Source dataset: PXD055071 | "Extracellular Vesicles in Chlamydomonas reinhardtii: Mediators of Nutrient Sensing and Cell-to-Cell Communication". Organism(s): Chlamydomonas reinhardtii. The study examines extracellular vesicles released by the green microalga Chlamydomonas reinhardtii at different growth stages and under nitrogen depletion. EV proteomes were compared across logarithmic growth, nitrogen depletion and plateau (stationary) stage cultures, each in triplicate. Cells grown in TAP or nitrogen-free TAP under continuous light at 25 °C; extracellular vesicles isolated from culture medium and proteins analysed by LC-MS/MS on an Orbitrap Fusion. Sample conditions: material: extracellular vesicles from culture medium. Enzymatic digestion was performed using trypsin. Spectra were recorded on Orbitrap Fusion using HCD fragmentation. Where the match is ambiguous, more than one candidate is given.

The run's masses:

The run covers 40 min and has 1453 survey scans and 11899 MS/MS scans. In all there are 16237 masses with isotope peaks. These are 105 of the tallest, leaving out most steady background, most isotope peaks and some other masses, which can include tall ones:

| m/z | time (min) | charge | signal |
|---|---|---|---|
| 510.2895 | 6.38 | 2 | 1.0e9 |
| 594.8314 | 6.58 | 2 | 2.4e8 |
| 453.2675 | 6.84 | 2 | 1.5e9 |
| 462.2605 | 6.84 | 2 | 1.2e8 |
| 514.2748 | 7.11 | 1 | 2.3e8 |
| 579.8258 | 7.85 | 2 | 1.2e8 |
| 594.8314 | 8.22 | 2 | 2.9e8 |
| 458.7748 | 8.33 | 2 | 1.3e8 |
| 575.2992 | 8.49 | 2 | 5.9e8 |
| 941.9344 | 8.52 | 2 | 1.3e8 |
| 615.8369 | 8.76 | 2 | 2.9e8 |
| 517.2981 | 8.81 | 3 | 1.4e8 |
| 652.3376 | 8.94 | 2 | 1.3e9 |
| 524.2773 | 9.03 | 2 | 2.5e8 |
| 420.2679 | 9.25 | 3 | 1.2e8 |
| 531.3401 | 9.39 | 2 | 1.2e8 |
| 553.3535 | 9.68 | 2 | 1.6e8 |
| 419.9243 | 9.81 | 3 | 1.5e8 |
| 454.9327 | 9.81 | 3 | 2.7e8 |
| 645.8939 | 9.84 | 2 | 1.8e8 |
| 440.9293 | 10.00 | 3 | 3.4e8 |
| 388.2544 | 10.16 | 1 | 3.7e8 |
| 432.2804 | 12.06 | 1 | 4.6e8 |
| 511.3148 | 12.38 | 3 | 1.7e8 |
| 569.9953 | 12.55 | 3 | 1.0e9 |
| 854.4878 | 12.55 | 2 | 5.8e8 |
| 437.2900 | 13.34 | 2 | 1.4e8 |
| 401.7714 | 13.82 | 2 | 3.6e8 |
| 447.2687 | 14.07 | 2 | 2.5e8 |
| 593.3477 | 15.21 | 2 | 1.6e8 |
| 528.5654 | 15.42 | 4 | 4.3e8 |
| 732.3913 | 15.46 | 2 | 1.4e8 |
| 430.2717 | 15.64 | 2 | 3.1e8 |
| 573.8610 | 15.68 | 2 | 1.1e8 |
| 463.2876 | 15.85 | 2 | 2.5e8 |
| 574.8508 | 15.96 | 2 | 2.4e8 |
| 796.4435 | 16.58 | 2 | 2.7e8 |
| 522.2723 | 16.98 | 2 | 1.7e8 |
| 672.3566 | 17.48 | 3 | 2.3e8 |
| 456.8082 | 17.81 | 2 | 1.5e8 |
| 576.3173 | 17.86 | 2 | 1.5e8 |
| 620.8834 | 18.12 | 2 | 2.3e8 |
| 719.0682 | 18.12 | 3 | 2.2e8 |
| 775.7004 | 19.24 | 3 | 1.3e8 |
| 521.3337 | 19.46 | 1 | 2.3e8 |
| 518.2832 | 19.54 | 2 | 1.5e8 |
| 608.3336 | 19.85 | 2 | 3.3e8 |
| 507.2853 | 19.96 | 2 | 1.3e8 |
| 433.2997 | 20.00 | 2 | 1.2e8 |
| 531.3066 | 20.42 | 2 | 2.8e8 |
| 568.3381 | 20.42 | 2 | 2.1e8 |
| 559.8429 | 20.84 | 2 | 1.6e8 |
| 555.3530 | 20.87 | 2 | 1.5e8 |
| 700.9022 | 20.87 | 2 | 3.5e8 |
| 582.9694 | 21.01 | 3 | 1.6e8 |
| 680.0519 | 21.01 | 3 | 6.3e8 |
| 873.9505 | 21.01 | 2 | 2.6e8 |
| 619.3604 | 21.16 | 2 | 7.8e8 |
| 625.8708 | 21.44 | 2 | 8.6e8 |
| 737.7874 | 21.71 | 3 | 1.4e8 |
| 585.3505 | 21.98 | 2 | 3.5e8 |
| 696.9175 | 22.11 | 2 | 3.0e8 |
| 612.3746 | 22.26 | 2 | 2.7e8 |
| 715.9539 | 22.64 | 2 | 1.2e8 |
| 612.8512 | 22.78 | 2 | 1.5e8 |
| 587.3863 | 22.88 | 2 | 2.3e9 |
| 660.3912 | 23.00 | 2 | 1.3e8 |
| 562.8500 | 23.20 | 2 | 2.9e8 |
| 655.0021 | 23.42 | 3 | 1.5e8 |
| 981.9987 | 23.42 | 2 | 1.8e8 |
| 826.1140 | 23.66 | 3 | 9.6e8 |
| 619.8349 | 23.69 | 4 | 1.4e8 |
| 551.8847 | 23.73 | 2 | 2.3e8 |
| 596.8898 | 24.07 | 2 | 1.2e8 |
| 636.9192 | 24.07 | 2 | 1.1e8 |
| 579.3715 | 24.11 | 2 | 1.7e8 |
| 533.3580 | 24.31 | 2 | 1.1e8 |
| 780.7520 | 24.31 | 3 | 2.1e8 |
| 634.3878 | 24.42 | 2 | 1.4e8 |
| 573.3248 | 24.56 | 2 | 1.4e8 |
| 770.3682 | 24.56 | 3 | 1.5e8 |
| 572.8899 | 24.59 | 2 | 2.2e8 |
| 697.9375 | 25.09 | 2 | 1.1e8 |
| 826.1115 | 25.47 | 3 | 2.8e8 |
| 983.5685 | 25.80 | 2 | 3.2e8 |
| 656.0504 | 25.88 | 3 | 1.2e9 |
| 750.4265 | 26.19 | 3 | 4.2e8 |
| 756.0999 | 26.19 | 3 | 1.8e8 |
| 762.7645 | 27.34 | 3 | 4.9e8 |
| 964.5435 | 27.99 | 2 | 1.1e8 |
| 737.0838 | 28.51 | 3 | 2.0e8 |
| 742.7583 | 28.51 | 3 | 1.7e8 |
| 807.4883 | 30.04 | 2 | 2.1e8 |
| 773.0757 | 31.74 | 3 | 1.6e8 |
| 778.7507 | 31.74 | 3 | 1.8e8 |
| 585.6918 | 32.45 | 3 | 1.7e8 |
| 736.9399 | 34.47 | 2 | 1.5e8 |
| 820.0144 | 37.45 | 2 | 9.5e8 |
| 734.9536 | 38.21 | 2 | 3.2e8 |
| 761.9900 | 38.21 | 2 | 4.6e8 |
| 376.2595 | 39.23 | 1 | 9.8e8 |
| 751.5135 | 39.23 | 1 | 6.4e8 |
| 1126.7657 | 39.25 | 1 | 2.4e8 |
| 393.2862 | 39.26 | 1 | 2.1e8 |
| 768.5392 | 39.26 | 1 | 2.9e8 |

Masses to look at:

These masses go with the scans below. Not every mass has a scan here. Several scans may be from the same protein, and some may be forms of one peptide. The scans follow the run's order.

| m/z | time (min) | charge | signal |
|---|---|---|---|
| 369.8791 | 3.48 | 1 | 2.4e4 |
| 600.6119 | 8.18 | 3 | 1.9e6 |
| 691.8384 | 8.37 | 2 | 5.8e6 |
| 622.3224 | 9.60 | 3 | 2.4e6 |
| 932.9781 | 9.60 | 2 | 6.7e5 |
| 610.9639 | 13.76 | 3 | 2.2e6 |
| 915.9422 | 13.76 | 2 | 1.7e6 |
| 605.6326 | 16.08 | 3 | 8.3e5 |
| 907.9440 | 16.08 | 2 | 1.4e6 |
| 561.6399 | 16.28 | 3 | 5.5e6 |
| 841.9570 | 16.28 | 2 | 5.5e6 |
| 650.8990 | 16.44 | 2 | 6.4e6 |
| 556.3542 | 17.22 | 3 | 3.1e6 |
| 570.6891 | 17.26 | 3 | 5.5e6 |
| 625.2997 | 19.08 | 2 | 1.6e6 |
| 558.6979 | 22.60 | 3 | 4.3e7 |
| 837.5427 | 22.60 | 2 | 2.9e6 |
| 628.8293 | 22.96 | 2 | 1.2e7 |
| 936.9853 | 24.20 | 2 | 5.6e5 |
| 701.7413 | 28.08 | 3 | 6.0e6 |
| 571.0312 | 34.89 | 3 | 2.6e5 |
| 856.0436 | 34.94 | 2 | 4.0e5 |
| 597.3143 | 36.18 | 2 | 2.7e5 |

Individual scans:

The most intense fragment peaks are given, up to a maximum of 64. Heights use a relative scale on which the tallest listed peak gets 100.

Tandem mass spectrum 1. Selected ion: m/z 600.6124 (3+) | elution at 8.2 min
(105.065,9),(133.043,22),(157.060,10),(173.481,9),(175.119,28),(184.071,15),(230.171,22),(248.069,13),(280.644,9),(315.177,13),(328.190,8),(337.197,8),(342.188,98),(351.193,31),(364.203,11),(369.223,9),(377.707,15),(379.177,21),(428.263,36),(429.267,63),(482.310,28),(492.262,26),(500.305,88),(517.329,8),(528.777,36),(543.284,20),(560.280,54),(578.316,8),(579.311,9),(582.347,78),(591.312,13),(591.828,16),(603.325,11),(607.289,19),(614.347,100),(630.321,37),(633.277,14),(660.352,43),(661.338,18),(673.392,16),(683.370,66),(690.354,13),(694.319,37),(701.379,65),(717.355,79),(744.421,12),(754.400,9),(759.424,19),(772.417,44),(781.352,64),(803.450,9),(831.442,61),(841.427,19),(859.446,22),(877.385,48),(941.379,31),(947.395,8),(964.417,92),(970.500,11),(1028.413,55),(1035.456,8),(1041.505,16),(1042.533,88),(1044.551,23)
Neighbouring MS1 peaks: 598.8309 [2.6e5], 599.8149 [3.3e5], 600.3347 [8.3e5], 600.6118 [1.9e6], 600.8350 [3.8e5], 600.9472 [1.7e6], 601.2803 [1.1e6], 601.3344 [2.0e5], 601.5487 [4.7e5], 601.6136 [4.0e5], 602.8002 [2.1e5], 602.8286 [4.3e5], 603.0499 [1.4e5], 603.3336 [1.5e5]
Marked peaks:
- b5, 614.347
- y9-CH4SO, 964.417
- b4, 500.305
- y7-CH4SO, 717.355
- b6-H2O, 683.370
- b6, 701.379
- y7, 781.352
- b3, 429.267
- y9, 1028.413
- y8-CH4SO, 877.385
- b7, 772.417
- y6-CH4SO, 630.321
- y6, 694.319
- y4-CH4SO, 428.263
- y8, 941.379
- y1, 175.119
- y4, 492.262
- imm(C(cam)), 133.043
- b8, 859.446
- cleaved tag, 230.171
- y3, 379.177
- y5, 607.289
- y3-CH4SO, 315.177
- a7, 744.421
- b7-H2O, 754.400
- y10-CH4SO, 1035.456
First choice: [+229.1629]-AGAANSASC[+57.0215]SSDLGM[+15.9949]R [confident, 99%]
From: Pherophorin domain-containing protein (CHLRE_02g142650v5, A0A2K3E425)

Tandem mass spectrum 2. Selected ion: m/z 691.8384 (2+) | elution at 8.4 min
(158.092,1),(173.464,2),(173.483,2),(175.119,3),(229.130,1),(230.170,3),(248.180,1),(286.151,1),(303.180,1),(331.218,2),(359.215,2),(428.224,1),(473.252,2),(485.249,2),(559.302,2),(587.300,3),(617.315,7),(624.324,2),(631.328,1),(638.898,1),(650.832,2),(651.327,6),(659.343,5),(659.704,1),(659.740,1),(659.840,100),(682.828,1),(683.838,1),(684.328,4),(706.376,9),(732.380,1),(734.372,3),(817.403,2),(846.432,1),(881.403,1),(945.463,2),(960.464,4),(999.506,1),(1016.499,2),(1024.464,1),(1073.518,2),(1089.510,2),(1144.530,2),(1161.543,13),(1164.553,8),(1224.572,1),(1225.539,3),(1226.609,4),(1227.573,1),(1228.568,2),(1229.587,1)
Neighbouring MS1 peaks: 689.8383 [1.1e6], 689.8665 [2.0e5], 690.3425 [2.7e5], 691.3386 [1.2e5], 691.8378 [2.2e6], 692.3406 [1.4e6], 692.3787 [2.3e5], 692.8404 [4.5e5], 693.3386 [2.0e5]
Marked peaks:
- precursor-CH4SO 2+, 659.840
- a4, 706.376
- y9-CH4SO, 960.464
- cleaved tag, 230.170
- y1, 175.119
- b4, 734.372
- b3, 587.300
- y5-NH3, 485.249
- b1, 359.215
- b5-CH4SO, 817.403
- b6-CH4SO, 945.463
- b2, 473.252
- a3, 559.302
- b7-CH4SO, 1016.499
- a1, 331.218
- b8-CH4SO, 1073.518
- y3, 303.180
- b5, 881.403
- y1-NH3, 158.092
- y3-NH3, 286.151
- y7-CH4SO, 732.380
- precursor-H2O 2+, 682.828
- y2-NH3, 229.130
- y9, 1024.464
First choice: [+229.1629]-ENNFM[+15.9949]QAGAR [fairly confident, 90%]
From: Catalase (CHLRE_09g417150v5, A8J537)

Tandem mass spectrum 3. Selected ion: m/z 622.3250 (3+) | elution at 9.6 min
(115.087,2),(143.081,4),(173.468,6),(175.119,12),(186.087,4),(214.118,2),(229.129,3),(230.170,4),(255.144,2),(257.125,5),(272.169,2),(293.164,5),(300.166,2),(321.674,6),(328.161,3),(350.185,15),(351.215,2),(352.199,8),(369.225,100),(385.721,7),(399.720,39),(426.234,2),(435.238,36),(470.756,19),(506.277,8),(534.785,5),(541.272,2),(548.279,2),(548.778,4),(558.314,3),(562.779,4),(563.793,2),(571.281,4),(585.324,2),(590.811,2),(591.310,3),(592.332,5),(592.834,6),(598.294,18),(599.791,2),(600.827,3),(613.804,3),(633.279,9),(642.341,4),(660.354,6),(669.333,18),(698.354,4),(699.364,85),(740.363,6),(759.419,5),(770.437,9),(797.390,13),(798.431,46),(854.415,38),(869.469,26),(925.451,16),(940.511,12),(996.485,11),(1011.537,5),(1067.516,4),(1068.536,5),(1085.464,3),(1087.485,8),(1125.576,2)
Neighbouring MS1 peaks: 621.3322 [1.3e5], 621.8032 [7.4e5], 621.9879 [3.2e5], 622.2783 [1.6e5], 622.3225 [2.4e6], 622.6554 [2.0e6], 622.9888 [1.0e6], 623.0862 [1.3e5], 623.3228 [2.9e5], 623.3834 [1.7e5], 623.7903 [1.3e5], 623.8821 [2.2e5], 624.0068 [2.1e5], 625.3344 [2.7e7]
Marked peaks:
- y3, 369.225
- b7, 699.364
- b8, 798.431
- y10, 854.415
- b9, 869.469
- y6, 598.294
- y7, 669.333
- y11, 925.451
- y9, 797.390
- b10, 940.511
- y1, 175.119
- y12, 996.485
- a8, 770.437
- y3-NH3, 352.199
- y8, 740.363
- b11, 1011.537
- int(AAGG), 257.125
- int(AGG), 186.087
- y13, 1067.516
- b6, 642.341
- int(AA), 143.081
- cleaved tag, 230.170
- y3-H2O, 351.215
- b5, 585.324
- int(AA-CO), 115.087
- y5, 541.272
- int(GGV), 214.118
- b13, 1125.576
- y2, 272.169
- y2-NH3, 255.144
First choice: [+229.1629]-GPSGGGGVAAAGGAAGGDPPR [fairly confident, 90%]
From: Presenilin (CHLRE_02g078858v5, A0A2K3E0E4)

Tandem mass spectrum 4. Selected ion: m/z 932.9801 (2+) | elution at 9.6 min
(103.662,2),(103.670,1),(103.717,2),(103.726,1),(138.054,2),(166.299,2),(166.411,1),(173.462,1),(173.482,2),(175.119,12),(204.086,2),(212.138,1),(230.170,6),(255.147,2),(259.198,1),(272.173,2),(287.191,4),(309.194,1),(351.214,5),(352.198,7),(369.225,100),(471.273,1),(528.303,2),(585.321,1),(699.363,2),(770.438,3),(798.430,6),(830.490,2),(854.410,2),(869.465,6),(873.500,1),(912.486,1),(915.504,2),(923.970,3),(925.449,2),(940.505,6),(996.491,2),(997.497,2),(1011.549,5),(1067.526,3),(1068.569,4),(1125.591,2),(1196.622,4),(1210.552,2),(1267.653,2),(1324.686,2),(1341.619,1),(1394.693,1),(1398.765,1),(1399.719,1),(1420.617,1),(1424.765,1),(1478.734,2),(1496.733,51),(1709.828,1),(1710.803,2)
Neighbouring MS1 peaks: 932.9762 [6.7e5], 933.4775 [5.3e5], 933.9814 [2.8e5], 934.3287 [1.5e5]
The same neutral mass as scan 3, in a different charge state and at about the same time. Recurring here: that scan's b13, y1, y2, y3, y10, y11, y12 and y13.
Marked peaks:
- y3, 369.225
- b18, 1496.733
- y1, 175.119
- y3-NH3, 352.198
- b9, 869.465
- b8, 798.430
- b10, 940.505
- cleaved tag, 230.170
- b11, 1011.549
- y3-H2O, 351.214
- b14, 1196.622
- b12, 1068.569
- b1, 287.191
- y13, 1067.526
- precursor-H2O 2+, 923.970
- a8, 770.438
- b15, 1267.653
- b7, 699.363
- y11, 925.449
- b13, 1125.591
- y10, 854.410
- b18-H2O, 1478.734
- b4, 528.303
- y2, 272.173
- b16, 1324.686
- y12 M+1, 997.497
- y2-NH3, 255.147
- y12, 996.491
- b5, 585.321
- y18, 1394.693
- b3, 471.273
- a1, 259.198
First choice: [+229.1629]-GPSGGGGVAAAGGAAGGDPPR [confident, 99%]
From: Presenilin (CHLRE_02g078858v5, A0A2K3E0E4)

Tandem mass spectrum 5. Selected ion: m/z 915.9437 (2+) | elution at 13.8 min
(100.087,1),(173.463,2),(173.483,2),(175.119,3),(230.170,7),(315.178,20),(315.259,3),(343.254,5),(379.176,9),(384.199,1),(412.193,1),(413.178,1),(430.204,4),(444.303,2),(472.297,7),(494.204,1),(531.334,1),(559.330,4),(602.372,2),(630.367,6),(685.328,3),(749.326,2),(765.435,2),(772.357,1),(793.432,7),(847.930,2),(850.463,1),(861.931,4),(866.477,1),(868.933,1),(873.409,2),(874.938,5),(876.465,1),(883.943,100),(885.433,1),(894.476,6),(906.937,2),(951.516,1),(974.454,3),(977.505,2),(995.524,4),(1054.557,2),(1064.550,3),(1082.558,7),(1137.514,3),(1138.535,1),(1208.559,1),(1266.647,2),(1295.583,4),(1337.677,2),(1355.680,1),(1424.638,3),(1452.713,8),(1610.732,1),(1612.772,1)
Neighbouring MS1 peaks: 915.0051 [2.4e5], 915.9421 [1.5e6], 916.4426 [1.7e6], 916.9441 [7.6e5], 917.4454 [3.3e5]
Marked peaks:
- precursor-CH4SO 2+, 883.943
- y3-CH4SO, 315.178
- y3, 379.176
- b12, 1452.713
- b8, 1082.558
- b5, 793.432
- cleaved tag, 230.170
- b2, 472.297
- b4, 630.367
- b6, 894.476
- b1, 343.254
- b3, 559.330
- b7, 995.524
- y4-CH4SO, 430.204
- y13-CH4SO, 1295.583
- b8-H2O, 1064.550
- y1, 175.119
- y14-CH4SO, 1424.638
- a1, 315.259
- y11-CH4SO, 1137.514
- y10-CH4SO, 974.454
- y7-CH4SO, 685.328
- a5, 765.435
- precursor-H2O 2+, 906.937
- b11, 1337.677
- a8, 1054.557
- y9-CH4SO, 873.409
- a2, 444.303
- b10, 1266.647
- y7, 749.326
- a4, 602.372
- y12-CH4SO, 1208.559
- y4, 494.204
- y8-CH4SO, 772.357
- b6-H2O, 876.465
- a3, 531.334
First choice: [+229.1629]-LESAYTTSPSAN[+0.9840]GM[+15.9949]R [confident, 99%]
From: Pherophorin domain-containing protein (CHLRE_17g696500v5, A8IQY5)

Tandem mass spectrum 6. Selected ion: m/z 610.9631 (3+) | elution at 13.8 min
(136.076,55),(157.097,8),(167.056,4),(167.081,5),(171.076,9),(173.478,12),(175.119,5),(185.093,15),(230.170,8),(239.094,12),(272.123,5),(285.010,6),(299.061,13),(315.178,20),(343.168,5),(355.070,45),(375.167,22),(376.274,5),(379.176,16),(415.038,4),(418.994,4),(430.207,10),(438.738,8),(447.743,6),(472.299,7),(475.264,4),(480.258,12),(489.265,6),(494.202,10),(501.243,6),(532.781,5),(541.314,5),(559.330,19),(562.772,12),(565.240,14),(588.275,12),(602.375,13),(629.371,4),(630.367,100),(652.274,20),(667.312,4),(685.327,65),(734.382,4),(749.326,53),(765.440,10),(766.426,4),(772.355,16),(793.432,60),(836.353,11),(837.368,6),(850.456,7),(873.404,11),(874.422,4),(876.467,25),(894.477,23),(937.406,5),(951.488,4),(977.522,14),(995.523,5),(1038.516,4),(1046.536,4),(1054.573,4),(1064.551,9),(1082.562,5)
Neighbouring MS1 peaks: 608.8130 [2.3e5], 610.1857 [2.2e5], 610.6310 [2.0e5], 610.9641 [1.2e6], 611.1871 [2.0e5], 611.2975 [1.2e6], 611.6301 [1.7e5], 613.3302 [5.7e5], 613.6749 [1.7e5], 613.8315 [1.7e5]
The same neutral mass as scan 5, in a different charge state and at about the same time. Recurring here: that scan's b5, b6, b7, b8, y1, y3, y4 and y7.
Marked peaks:
- b4, 630.367
- y7-CH4SO, 685.327
- b5, 793.432
- imm(Y), 136.076
- y7, 749.326
- b6-H2O, 876.467
- b6, 894.477
- y7 2+, 375.167
- y3-CH4SO, 315.178
- y6, 652.274
- b3, 559.330
- y8-CH4SO, 772.355
- y3, 379.176
- int(SP), 185.093
- b7-H2O, 977.522
- y5, 565.240
- a4, 602.375
- y4-NH3 2+, 239.094
- y6-CH4SO, 588.275
- y9-CH4SO, 873.404
- y8, 836.353
- a5, 765.440
- y4-CH4SO, 430.207
- y4, 494.202
- b8-H2O, 1064.551
- cleaved tag, 230.170
- int(SP-CO), 157.097
- b2, 472.299
- y5-CH4SO, 501.243
- b7, 995.523
- y1, 175.119
- int(SP-H2O), 167.081
- b8, 1082.562
- b3-H2O, 541.314
- y7-CH4SO 2+, 343.168
- int(SPS), 272.123
- y9, 937.406
First choice: [+229.1629]-LESAYTTSPSAN[+0.9840]GM[+15.9949]R [confident, 99%]
From: Pherophorin domain-containing protein (CHLRE_17g696500v5, A8IQY5)

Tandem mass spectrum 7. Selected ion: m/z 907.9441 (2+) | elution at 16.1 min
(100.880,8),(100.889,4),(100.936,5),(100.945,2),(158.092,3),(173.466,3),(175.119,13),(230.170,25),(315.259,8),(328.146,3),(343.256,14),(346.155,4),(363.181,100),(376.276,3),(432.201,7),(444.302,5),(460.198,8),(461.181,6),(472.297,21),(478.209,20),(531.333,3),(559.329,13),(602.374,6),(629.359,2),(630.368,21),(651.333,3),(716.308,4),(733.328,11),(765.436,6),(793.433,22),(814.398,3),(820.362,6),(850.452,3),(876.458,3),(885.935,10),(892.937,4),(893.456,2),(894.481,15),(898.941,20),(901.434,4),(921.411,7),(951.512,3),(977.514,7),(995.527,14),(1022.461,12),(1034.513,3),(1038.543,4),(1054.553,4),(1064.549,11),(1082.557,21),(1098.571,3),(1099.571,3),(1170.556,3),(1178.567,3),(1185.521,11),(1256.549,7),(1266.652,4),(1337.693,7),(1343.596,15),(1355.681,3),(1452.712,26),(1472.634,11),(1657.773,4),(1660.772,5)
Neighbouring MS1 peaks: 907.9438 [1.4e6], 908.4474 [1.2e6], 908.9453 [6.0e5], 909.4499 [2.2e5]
Against scan 6, this peptide measures about 15.99 Da lighter. Recurring here: scan 6's b2, b3, b4, b5, b6, b7, b8 and y1. Shifted by that mass: that scan's y3 to 363.181, y4 to 478.209, y7 to 733.328, y8 to 820.362, y9 to 921.411.
Marked peaks:
- y3, 363.181
- b12, 1452.712
- cleaved tag, 230.170
- b5, 793.433
- b8, 1082.557
- b2, 472.297
- b4, 630.368
- y4, 478.209
- precursor-H2O 2+, 898.941
- b6, 894.481
- y13, 1343.596
- b1, 343.256
- b7, 995.527
- y1, 175.119
- b3, 559.329
- y10, 1022.461
- y11, 1185.521
- y7, 733.328
- y14, 1472.634
- b8-H2O, 1064.549
- a1, 315.259
- y4-H2O, 460.198
- y9, 921.411
- b11, 1337.693
- b7-H2O, 977.514
- y12, 1256.549
- a4, 602.374
- y8, 820.362
- y4-NH3, 461.181
- a5, 765.436
- a2, 444.302
- b10, 1266.652
- y7-NH3, 716.308
- y3-NH3, 346.155
- y1-NH3, 158.092
- b6-H2O, 876.458
- a3, 531.333
First choice: [+229.1629]-LESAYTTSPSAN[+0.9840]GMR [confident, 99%]
From: Pherophorin domain-containing protein (CHLRE_17g696500v5, A8IQY5)

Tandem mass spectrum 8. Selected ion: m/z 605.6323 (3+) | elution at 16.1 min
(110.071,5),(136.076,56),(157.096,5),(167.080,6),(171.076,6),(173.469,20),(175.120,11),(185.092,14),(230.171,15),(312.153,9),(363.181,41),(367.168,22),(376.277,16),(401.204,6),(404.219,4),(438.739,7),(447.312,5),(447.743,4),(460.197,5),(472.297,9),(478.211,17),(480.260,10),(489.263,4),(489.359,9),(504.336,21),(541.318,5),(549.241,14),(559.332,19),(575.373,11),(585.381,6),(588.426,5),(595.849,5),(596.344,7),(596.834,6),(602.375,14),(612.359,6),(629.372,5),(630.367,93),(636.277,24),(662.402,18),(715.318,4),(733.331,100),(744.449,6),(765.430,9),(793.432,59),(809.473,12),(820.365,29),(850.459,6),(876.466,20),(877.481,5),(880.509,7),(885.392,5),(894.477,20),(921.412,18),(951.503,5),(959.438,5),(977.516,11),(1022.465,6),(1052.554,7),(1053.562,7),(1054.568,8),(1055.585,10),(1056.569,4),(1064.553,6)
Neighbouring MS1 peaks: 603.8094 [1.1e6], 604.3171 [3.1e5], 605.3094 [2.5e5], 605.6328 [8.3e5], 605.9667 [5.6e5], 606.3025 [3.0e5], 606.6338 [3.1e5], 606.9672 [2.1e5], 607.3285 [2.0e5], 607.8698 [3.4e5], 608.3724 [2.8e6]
The same neutral mass as scan 7, at another charge and at about the same time. The peaks in common include that scan's b6, y1, y3, y4, y7, y8, y9 and y10.
Marked peaks:
- y7, 733.331
- b4, 630.367
- b5, 793.432
- imm(Y), 136.076
- y3, 363.181
- y8, 820.365
- y6, 636.277
- y7 2+, 367.168
- b6, 894.477
- b6-H2O, 876.466
- b3, 559.332
- y9, 921.412
- y4, 478.211
- cleaved tag, 230.171
- y5, 549.241
- int(SP), 185.092
- a4, 602.375
- y1, 175.120
- b7-H2O, 977.516
- b2, 472.297
- b4-H2O, 612.359
- b8-H2O, 1064.553
- int(SP-H2O), 167.080
- y10, 1022.465
- b3-H2O, 541.318
- int(SP-CO), 157.096
- y4-H2O, 460.197
- y7-H2O, 715.318
First choice: [+229.1629]-LESAYTTSPSAN[+0.9840]GMR [confident, 99%]
From: Pherophorin domain-containing protein (CHLRE_17g696500v5, A8IQY5)

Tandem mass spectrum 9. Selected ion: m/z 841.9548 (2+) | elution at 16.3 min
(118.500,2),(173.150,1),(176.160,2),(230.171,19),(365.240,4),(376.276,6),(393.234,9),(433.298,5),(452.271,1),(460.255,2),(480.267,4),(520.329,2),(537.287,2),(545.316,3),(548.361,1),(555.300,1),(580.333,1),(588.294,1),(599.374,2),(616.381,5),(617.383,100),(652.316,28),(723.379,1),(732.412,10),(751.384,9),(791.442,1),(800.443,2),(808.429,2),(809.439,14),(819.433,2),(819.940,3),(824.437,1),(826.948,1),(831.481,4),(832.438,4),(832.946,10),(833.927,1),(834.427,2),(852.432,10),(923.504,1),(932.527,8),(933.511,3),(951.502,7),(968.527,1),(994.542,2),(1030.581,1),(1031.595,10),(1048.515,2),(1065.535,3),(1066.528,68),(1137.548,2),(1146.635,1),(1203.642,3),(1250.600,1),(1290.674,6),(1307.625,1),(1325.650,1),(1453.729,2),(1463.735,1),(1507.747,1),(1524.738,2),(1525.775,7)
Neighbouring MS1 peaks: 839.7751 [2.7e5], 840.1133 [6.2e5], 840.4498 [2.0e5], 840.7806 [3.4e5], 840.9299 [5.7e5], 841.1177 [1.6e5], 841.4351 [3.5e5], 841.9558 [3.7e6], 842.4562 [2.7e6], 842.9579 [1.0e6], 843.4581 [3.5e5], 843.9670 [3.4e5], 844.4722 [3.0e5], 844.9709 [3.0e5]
Marked peaks:
- y4, 617.383
- b8, 1066.528
- b4, 652.316
- cleaved tag, 230.171
- y8, 1031.595
- y5, 732.412
- b6, 852.432
- precursor-H2O 2+, 832.946
- b5, 751.384
- b1, 393.234
- y7, 932.527
- b7, 951.502
- y1, 376.276
- y11, 1290.674
- y2, 433.298
- b2, 480.267
- a1, 365.240
- y6, 831.481
- y10, 1203.642
- y3, 520.329
- b6-H2O, 834.427
- y4-H2O, 599.374
- b8-H2O, 1048.515
- b3, 537.287
- b11, 1307.625
- a6, 824.437
- a7, 923.504
- a2, 452.271
First choice: [+229.1629]-YSGDVTVDPSGK[+229.1629] [confident, 99%]
From: Uncharacterized protein (CHLRE_01g013700v5, A8HPF4)

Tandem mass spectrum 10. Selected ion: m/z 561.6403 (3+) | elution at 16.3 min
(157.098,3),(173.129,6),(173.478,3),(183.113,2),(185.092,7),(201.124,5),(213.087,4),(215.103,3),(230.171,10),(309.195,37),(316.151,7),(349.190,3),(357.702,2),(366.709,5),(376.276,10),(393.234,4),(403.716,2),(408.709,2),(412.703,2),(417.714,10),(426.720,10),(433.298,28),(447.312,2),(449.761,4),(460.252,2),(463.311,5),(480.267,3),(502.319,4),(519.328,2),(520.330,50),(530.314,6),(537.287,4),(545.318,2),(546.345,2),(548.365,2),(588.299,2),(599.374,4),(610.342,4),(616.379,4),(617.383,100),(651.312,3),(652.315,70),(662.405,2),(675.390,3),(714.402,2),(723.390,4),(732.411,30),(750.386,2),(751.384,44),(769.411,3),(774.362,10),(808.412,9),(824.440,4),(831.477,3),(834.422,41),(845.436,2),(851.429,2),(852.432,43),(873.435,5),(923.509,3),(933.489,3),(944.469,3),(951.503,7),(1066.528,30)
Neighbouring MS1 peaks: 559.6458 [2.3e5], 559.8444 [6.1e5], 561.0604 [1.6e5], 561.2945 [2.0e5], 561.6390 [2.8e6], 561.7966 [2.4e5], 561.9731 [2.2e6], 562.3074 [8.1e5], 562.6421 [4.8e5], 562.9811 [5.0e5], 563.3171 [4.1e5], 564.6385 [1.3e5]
The same neutral mass as scan 9, in a different charge state and at about the same time. Shared peaks include that scan's b7, b8, y1, y2, y3, y4, y5 and y6.
Marked peaks:
- y4, 617.383
- b4, 652.315
- y3, 520.330
- b5, 751.384
- b6, 852.432
- b6-H2O, 834.422
- y4 2+, 309.195
- y5, 732.411
- b8, 1066.528
- y2, 433.298
- cleaved tag, 230.171
- y1, 376.276
- b7, 951.503
- int(PS), 185.092
- int(DVT), 316.151
- int(VT-CO), 173.129
- y5 2+, 366.709
- int(VT), 201.124
- b1, 393.234
- y4-H2O, 599.374
- a6, 824.440
- a5, 723.390
- y3-H2O, 502.319
- b3, 537.287
- int(DP), 213.087
- int(PS-CO), 157.098
- b7-H2O, 933.489
- a7, 923.509
- y6, 831.477
- int(DV), 215.103
- b2, 480.267
- y5-H2O, 714.402
- int(VT-H2O), 183.113
- y5-H2O 2+, 357.702
First choice: [+229.1629]-YSGDVTVDPSGK[+229.1629] [confident, 99%]
From: Uncharacterized protein (CHLRE_01g013700v5, A8HPF4)

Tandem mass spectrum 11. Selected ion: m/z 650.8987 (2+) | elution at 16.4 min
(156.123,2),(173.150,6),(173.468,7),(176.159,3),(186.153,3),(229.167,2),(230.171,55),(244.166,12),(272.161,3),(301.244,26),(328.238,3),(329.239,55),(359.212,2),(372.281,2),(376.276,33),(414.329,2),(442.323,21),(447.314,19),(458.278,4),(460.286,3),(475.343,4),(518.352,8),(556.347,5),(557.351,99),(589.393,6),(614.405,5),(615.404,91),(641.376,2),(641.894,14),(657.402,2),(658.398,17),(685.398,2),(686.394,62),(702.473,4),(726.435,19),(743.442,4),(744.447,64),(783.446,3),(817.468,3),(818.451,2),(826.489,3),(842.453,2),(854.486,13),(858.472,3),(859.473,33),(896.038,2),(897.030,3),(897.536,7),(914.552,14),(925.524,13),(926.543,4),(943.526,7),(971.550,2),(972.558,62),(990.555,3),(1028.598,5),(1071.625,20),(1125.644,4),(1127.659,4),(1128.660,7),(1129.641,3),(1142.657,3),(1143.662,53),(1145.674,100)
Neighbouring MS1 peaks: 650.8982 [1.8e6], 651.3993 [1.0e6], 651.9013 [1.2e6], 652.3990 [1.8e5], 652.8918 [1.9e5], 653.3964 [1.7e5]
Marked peaks:
- b3, 557.351
- y4, 615.404
- y5, 744.447
- y7, 972.558
- b4, 686.394
- cleaved tag, 230.171
- b1, 329.239
- y1, 376.276
- y6, 859.473
- a1, 301.244
- b2, 442.323
- y5-H2O, 726.435
- y2, 447.314
- a4, 658.398
- precursor-H2O 2+, 641.894
- b7, 925.524
- b6, 854.486
- y3, 518.352
- b5, 783.446
- a6, 826.489
- a2, 414.329
- y6-NH3, 842.453
First choice: [+229.1629]-VLDEPAAK[+229.1629] [confident, 99%]
From: Intraflagellar transport protein 46 (IFT46, A2T2X4)

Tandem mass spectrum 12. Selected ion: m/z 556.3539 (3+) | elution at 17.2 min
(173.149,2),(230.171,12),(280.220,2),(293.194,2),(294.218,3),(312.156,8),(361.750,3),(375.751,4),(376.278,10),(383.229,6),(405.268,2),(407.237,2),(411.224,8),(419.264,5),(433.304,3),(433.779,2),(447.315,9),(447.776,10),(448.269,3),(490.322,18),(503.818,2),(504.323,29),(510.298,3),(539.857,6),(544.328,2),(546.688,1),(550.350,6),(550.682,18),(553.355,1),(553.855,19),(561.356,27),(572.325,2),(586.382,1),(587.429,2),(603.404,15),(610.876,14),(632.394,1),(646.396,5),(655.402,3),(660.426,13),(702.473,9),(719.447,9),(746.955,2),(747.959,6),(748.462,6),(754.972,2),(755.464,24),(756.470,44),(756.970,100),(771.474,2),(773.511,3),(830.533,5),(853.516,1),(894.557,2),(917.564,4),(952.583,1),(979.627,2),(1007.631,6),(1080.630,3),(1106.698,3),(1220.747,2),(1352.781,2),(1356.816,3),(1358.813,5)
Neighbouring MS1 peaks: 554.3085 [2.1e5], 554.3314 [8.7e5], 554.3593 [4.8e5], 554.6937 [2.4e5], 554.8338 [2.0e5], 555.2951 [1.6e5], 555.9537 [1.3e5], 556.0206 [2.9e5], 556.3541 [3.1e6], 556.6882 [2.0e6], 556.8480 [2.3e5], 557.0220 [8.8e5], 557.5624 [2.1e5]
Marked peaks:
- b5 2+, 504.323
- y3, 561.356
- b6 2+, 553.855
- precursor-NH3 3+, 550.682
- b7 2+, 610.876
- y4, 660.426
- cleaved tag, 230.171
- b4 2+, 447.776
- y1, 376.278
- y2, 447.315
- b5, 1007.631
- precursor-H2O 3+, 550.350
- b3 2+, 419.264
- b8 2+, 646.396
- y6, 830.533
- y7, 917.564
- b2 2+, 375.751
- y8, 1080.630
- b1 2+, 294.218
- b6, 1106.698
- y5, 773.511
- b4, 894.557
- y3-NH3, 544.328
- b1, 587.429
- b7, 1220.747
First choice: [+229.1629]-K[+229.1629]YSGLVNAK[+229.1629] [confident, 99%]
From: Ribosomal eL28/Mak16 domain-containing protein (CHLRE_11g467578v5, A0A2K3D7C4)

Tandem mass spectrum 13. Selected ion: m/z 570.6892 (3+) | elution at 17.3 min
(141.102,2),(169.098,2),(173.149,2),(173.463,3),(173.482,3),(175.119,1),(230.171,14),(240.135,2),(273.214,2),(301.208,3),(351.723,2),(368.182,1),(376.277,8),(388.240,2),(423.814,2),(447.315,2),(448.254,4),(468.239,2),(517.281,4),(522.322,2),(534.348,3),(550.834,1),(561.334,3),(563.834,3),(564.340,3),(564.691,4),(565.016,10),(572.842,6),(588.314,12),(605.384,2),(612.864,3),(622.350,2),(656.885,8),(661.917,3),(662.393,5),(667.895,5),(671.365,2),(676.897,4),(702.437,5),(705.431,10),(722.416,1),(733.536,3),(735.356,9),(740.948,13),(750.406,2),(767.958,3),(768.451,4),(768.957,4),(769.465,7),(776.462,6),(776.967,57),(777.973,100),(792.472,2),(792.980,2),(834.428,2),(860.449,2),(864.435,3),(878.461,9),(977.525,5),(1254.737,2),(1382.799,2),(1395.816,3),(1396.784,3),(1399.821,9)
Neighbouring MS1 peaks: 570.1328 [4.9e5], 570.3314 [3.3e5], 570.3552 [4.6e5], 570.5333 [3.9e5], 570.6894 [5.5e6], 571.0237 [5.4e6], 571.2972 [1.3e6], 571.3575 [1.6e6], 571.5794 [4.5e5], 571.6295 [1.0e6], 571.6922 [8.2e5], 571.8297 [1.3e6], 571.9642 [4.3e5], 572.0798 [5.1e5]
Marked peaks:
- cleaved tag, 230.171
- y8 2+, 705.431
- precursor-NH3 3+, 565.016
- y1, 376.277
- b7, 977.525
- b8 2+, 667.895
- precursor-H2O 3+, 564.691
- b6, 864.435
- y2, 733.536
- b1, 301.208
- y7 2+, 661.917
- y3 2+, 423.814
- b2, 388.240
- b4, 622.350
- a1, 273.214
- b5, 750.406
First choice: [+229.1629]-ASFSQNLK[+229.1629]K[+229.1629] [confident, 99%]
From: Ion transport domain-containing protein (CHLRE_10g434600v5, A0A2K3DA34)
Another precursor seems to contribute: [+229.1629]-DTAAM[+15.9949]VTDTIATTR [z=3] - y1 175.119, y4 448.254, b3 517.281, y5 561.334, b5 735.356, b6 834.428, y8 878.461

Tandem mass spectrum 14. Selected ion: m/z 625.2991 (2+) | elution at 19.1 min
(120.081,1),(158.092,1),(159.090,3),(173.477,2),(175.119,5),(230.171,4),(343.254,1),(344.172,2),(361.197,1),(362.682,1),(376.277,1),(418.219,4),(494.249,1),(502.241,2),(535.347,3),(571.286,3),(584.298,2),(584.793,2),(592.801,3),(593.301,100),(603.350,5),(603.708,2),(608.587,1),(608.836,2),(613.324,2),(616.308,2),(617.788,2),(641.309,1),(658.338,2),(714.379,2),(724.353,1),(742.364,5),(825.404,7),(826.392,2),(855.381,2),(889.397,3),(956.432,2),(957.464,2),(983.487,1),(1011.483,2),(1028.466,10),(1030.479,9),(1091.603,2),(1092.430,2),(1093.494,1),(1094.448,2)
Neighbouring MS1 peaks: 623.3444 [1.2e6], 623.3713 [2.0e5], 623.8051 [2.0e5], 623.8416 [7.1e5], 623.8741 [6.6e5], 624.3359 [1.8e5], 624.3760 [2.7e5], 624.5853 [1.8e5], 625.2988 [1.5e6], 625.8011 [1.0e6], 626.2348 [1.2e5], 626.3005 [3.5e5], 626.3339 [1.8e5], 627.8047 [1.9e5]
Marked peaks:
- precursor-CH4SO 2+, 593.301
- b5-CH4SO, 825.404
- y1, 175.119
- b4, 742.364
- cleaved tag, 230.171
- imm(W), 159.090
- b5, 889.397
- y2-NH3, 344.172
- a3, 613.324
- y6-CH4SO, 855.381
- b6-CH4SO, 1011.483
- b2, 494.249
- b3, 641.309
- y2, 361.197
- b4-H2O, 724.353
- y1-NH3, 158.092
- imm(F), 120.081
First choice: [+229.1629]-TM[+31.9898]FTM[+15.9949]WR [tentative, 40%]
From: Ion transport domain-containing protein (CHLRE_10g434600v5, A0A2K3DA34), if the peptide is right

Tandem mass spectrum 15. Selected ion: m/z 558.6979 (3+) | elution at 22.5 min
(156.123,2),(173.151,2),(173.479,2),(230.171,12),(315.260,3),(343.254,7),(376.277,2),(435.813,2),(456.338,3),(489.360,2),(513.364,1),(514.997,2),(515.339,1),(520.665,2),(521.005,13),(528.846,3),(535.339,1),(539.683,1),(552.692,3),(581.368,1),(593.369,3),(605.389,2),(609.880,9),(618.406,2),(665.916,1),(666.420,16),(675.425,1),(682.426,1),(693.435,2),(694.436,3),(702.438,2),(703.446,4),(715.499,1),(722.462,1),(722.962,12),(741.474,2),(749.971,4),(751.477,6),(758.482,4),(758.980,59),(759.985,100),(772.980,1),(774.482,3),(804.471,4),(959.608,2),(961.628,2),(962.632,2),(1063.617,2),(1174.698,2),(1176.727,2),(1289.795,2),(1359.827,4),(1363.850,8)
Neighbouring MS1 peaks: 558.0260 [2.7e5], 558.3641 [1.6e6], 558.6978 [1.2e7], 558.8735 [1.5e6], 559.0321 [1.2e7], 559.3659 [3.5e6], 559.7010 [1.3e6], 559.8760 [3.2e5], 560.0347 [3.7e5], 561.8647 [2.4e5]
Marked peaks:
- y8 2+, 666.420
- cleaved tag, 230.171
- y7 2+, 609.880
- b1, 343.254
- y5, 804.471
- a1, 315.260
- b6 2+, 528.846
- b7 2+, 593.369
- b2, 456.338
- precursor-H2O 3+, 552.692
- y2, 489.360
- b4 2+, 435.813
- y3, 618.406
- b3, 513.364
- y6 2+, 581.368
First choice: [+229.1629]-LLGK[+229.1629]GEEK[+229.1629]L [confident, 99%]
From: Ion transport domain-containing protein (CHLRE_10g434600v5, A0A2K3DA34)

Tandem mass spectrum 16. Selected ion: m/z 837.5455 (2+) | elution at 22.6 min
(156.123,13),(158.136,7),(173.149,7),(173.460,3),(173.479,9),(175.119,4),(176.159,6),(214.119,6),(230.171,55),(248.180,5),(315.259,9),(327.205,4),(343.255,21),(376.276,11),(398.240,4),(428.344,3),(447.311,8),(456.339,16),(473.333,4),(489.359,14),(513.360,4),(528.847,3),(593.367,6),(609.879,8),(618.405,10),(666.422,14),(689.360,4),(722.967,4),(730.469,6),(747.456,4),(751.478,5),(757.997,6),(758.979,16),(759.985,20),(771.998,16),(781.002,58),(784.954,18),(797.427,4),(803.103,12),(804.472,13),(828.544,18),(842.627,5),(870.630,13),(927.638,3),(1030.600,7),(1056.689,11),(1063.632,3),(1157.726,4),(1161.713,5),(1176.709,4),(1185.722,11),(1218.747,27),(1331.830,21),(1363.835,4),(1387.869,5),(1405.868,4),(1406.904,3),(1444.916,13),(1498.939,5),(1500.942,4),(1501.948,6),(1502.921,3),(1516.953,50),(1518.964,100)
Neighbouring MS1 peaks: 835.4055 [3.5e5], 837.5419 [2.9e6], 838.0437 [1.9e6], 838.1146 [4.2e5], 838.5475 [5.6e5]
Same neutral mass as scan 15, in a different charge state and at about the same time. The peaks in common include that scan's b3, b6 2+, b7 2+, y2, y3, y5, y7 2+ and y8 2+.
Marked peaks:
- cleaved tag, 230.171
- y7, 1218.747
- y8, 1331.830
- b1, 343.255
- precursor-H2O 2+, 828.544
- b2, 456.339
- b8 2+, 771.998
- y8 2+, 666.422
- y2, 489.359
- b4, 870.630
- y5, 804.472
- b7, 1185.722
- b6, 1056.689
- y3, 618.405
- a1, 315.259
- y7 2+, 609.879
- b7 2+, 593.367
- a4, 842.627
- y6, 1161.713
- b3, 513.360
- a7, 1157.726
- y4, 747.456
- a2, 428.344
- b6 2+, 528.847
- b5, 927.638
First choice: [+229.1629]-LLGK[+229.1629]GEEK[+229.1629]L [confident, 99%]
From: Ion transport domain-containing protein (CHLRE_10g434600v5, A0A2K3DA34)

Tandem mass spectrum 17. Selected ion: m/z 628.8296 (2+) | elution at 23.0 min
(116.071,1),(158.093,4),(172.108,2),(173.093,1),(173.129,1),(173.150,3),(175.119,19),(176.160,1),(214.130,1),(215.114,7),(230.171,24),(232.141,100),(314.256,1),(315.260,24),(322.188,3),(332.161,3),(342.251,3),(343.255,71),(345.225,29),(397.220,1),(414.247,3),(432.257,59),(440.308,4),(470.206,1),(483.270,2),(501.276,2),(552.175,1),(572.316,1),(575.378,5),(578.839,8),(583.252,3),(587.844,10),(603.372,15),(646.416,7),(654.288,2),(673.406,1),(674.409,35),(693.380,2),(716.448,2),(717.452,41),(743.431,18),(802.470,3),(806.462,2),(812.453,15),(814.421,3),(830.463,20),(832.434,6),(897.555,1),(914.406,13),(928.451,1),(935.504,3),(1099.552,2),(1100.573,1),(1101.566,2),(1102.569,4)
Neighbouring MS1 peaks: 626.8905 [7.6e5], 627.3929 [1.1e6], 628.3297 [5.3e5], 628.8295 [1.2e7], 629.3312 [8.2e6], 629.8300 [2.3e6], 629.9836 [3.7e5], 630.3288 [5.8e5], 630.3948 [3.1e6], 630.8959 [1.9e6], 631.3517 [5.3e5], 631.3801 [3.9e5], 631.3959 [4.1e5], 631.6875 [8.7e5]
Marked peaks:
- y2, 232.141
- b1, 343.255
- y4, 432.257
- b4, 674.409
- y3, 345.225
- cleaved tag, 230.171
- a1, 315.260
- y1, 175.119
- b3, 603.372
- y8, 914.406
- y2-NH3, 215.114
- a4, 646.416
- a3, 575.378
- y1-NH3, 158.093
- b2, 440.308
- y5, 583.252
- y4-H2O, 414.247
- int(PYA), 332.161
- y6, 654.288
- y2-H2O, 214.130
First choice: [+229.1629]-LPYAC[+47.9847]SIGR [fairly confident, 90%]
From: Ion transport domain-containing protein (CHLRE_10g434600v5, A0A2K3DA34)

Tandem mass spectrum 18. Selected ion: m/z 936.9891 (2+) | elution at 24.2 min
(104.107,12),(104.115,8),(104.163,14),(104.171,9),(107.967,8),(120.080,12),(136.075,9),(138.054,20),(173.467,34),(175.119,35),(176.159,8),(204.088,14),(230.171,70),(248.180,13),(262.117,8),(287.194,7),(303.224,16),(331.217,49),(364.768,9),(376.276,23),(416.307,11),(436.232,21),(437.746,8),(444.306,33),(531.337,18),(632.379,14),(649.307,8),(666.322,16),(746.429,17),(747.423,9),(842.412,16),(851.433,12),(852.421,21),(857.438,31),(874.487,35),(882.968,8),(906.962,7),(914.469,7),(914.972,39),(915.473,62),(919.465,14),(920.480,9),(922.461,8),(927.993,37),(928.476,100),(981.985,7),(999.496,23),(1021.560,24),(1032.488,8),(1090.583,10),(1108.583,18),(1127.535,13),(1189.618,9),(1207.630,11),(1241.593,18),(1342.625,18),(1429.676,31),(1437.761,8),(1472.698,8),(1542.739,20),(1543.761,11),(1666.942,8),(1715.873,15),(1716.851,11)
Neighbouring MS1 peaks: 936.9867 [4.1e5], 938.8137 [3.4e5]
Marked peaks:
- precursor-NH3 2+, 928.476
- cleaved tag, 230.171
- b1, 331.217
- precursor-H2O 2+, 927.993
- y1, 175.119
- b6, 874.487
- b2, 444.306
- y12, 1429.676
- b7, 1021.560
- y8, 999.496
- y3, 436.232
- y7, 852.421
- y13, 1542.739
- b8, 1108.583
- b3, 531.337
- y10, 1241.593
- y11, 1342.625
- b5, 746.429
- a1, 303.224
- y5, 666.322
- b4, 632.379
- y9, 1127.535
- imm(F), 120.080
- b9, 1207.630
- a2, 416.307
- b8-H2O, 1090.583
- b9-H2O, 1189.618
- b11, 1437.761
- int(NF), 262.117
First choice: [+229.1629]-TLSTNQFSVTENFR [confident, 99%]
From: Endoplasmic reticulum-Golgi intermediate compartment protein 3 (CHLRE_13g579850v5, A0A2K3D097)

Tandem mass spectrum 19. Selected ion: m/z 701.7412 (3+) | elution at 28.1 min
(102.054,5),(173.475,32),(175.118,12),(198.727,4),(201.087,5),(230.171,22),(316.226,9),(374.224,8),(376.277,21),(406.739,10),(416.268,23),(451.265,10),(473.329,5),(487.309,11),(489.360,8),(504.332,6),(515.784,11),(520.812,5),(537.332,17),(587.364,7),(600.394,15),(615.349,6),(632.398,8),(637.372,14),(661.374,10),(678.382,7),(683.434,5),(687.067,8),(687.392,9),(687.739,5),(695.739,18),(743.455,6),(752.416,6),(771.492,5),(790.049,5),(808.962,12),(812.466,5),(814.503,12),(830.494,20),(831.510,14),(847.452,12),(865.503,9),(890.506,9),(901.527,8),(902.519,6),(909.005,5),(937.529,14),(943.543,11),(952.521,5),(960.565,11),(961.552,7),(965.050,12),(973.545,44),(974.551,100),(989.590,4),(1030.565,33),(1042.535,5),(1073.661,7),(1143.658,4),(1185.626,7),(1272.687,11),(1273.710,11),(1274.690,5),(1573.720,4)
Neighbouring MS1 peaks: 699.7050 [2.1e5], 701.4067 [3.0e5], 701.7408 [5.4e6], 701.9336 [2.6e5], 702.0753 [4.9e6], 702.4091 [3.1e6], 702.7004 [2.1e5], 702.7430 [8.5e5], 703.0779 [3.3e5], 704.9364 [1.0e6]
Marked peaks:
- b8, 1030.565
- y5 2+, 416.268
- cleaved tag, 230.171
- b6, 830.494
- precursor-H2O 3+, 695.739
- y7 2+, 537.332
- b4, 600.394
- y9 2+, 637.372
- y5, 831.510
- b14 2+, 965.050
- y12 2+, 808.962
- y5-NH3, 814.503
- y1, 175.118
- y6, 960.565
- y9, 1273.710
- b3, 487.309
- y6-NH3, 943.543
- b10, 1272.687
- y3 2+, 316.226
- y13 2+, 865.503
- b7, 901.527
- b2, 374.224
- y7, 1073.661
- y4-NH3, 743.455
- y11 2+, 752.416
- y14 2+, 909.005
- imm(E), 102.054
- b6-H2O, 812.466
- int(EA), 201.087
- b5-H2O, 683.434
- b9, 1143.658
First choice: [+229.1629]-GSILTEAELEAEVK[+229.1629]R [confident, 99%]
From: Ion transport domain-containing protein (CHLRE_10g434600v5, A0A2K3DA34)

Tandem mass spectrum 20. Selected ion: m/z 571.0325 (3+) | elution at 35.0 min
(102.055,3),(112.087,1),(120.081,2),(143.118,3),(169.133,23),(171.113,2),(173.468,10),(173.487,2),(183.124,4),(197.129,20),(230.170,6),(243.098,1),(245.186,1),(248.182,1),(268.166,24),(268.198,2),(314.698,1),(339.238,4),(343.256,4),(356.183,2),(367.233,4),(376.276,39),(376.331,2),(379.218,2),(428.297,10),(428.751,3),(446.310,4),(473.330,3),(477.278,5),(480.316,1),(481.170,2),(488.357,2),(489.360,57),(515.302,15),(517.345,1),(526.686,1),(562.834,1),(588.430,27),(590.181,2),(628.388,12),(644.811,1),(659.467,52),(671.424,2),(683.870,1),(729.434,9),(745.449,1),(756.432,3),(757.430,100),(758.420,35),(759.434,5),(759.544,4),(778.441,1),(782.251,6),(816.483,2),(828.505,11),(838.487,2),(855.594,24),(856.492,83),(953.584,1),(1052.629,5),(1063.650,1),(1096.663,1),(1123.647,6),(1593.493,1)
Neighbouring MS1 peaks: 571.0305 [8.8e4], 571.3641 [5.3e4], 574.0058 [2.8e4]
Marked peaks:
- b5, 757.430
- b6, 856.492
- y2, 489.360
- y4, 659.467
- y1, 376.276
- y3, 588.430
- int(PVA), 268.166
- y6, 855.594
- int(VP-CO), 169.133
- int(VP), 197.129
- b3, 515.302
- b4, 628.388
- a6, 828.505
- y6 2+, 428.297
- a5, 729.434
- b9, 1123.647
- cleaved tag, 230.170
- b8, 1052.629
- int(VPVA), 367.233
- b1, 343.256
- imm(E), 102.055
- int(VA-CO), 143.118
- b6-H2O, 838.487
- int(VA), 171.113
- int(PVAVL), 480.316
- y2 2+, 245.186
First choice: [+229.1629]-LGDLEVPVAVLK[+229.1629] [confident, 99%]
From: Ion transport domain-containing protein (CHLRE_10g434600v5, A0A2K3DA34)

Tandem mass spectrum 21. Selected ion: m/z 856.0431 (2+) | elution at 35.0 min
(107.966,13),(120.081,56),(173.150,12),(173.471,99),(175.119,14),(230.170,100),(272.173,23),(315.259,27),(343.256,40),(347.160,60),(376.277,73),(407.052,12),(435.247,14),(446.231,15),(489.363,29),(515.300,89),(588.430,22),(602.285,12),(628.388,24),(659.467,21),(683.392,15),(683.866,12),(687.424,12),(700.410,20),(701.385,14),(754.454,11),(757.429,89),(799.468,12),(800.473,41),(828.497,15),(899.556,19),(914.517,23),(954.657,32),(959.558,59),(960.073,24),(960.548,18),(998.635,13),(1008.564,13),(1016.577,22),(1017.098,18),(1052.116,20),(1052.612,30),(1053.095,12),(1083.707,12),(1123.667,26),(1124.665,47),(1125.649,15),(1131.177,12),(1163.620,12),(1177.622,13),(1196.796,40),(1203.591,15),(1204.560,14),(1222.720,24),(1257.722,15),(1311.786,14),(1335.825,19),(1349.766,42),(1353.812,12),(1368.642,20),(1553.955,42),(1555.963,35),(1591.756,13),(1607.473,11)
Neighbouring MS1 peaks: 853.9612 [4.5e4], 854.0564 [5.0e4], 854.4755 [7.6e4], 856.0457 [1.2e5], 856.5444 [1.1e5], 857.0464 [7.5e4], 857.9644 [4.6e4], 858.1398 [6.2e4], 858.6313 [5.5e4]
Same neutral mass as scan 20, at another charge and at about the same time. Shared peaks include scan 20's b4, b5, b8, b9, y1, y2, y3 and y4.
Marked peaks:
- cleaved tag, 230.170
- b5, 757.429
- b3, 515.300
- y1, 376.277
- b1, 343.256
- y9, 1196.796
- y7, 954.657
- b8, 1052.612
- y2, 489.363
- a1, 315.259
- b9, 1123.667
- b4, 628.388
- b10, 1222.720
- y3, 588.430
- y4, 659.467
- b11, 1335.825
- y10, 1311.786
- y8, 1083.707
First choice: [+229.1629]-LGDLEVPVAVLK[+229.1629] [confident, 99%]
From: Ion transport domain-containing protein (CHLRE_10g434600v5, A0A2K3DA34)

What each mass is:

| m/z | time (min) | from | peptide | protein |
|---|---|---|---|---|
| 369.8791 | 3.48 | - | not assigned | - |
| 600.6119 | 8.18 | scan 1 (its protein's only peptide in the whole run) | [+229.1629]-AGAANSASC[+57.0215]SSDLGM[+15.9949]R | Pherophorin domain-containing protein (A0A2K3E425) (rests on one peptide) |
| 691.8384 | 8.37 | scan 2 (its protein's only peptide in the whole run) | [+229.1629]-ENNFM[+15.9949]QAGAR | Catalase (A8J537) (rests on one peptide) |
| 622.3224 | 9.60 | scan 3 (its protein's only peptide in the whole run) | [+229.1629]-GPSGGGGVAAAGGAAGGDPPR | Presenilin (A0A2K3E0E4) (rests on one peptide) |
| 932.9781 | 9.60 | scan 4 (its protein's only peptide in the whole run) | [+229.1629]-GPSGGGGVAAAGGAAGGDPPR | Presenilin (A0A2K3E0E4) (rests on one peptide) |
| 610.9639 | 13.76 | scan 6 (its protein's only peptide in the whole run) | [+229.1629]-LESAYTTSPSAN[+0.9840]GM[+15.9949]R | Pherophorin domain-containing protein (A8IQY5) (rests on one peptide) |
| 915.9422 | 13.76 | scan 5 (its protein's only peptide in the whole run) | [+229.1629]-LESAYTTSPSAN[+0.9840]GM[+15.9949]R | Pherophorin domain-containing protein (A8IQY5) (rests on one peptide) |
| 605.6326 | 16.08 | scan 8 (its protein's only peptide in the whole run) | [+229.1629]-LESAYTTSPSAN[+0.9840]GMR | Pherophorin domain-containing protein (A8IQY5) (rests on one peptide) |
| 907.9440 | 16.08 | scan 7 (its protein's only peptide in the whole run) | [+229.1629]-LESAYTTSPSAN[+0.9840]GMR | Pherophorin domain-containing protein (A8IQY5) (rests on one peptide) |
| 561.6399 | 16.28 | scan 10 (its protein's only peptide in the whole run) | [+229.1629]-YSGDVTVDPSGK[+229.1629] | Uncharacterized protein (A8HPF4) (rests on one peptide) |
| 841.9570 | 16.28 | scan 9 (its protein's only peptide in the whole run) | [+229.1629]-YSGDVTVDPSGK[+229.1629] | Uncharacterized protein (A8HPF4) (rests on one peptide) |
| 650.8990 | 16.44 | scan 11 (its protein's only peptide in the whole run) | [+229.1629]-VLDEPAAK[+229.1629] | IFT46 (rests on one peptide) |
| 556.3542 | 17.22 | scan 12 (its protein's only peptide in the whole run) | [+229.1629]-K[+229.1629]YSGLVNAK[+229.1629] | Ribosomal eL28/Mak16 domain-containing protein (A0A2K3D7C4) (rests on one peptide) |
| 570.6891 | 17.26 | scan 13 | [+229.1629]-ASFSQNLK[+229.1629]K[+229.1629] | Ion transport domain-containing protein (A0A2K3DA34) |
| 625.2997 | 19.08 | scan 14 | [+229.1629]-TM[+31.9898]FTM[+15.9949]WR (only a guess) | Ion transport domain-containing protein (A0A2K3DA34), if the peptide is right |
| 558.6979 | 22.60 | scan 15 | [+229.1629]-LLGK[+229.1629]GEEK[+229.1629]L | Ion transport domain-containing protein (A0A2K3DA34) |
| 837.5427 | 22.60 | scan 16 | [+229.1629]-LLGK[+229.1629]GEEK[+229.1629]L | Ion transport domain-containing protein (A0A2K3DA34) |
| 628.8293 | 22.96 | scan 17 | [+229.1629]-LPYAC[+47.9847]SIGR | Ion transport domain-containing protein (A0A2K3DA34) |
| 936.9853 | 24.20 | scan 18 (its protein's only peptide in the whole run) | [+229.1629]-TLSTNQFSVTENFR | Endoplasmic reticulum-Golgi intermediate compartment protein 3 (A0A2K3D097) (rests on one peptide) |
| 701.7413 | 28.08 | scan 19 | [+229.1629]-GSILTEAELEAEVK[+229.1629]R | Ion transport domain-containing protein (A0A2K3DA34) |
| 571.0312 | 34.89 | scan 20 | [+229.1629]-LGDLEVPVAVLK[+229.1629] | Ion transport domain-containing protein (A0A2K3DA34) |
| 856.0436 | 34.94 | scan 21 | [+229.1629]-LGDLEVPVAVLK[+229.1629] | Ion transport domain-containing protein (A0A2K3DA34) |
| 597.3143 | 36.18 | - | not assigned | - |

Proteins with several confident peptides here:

- Scans 13, 15, 16, 17, 19, 20 and 21: 5 peptides of Ion transport domain-containing protein (CHLRE_10g434600v5, A0A2K3DA34). These scans cover residues 1203-1211, 1293-1304, 1350-1358 and 1834-1857 of its 1857 residues. Scan 14 may belong here too.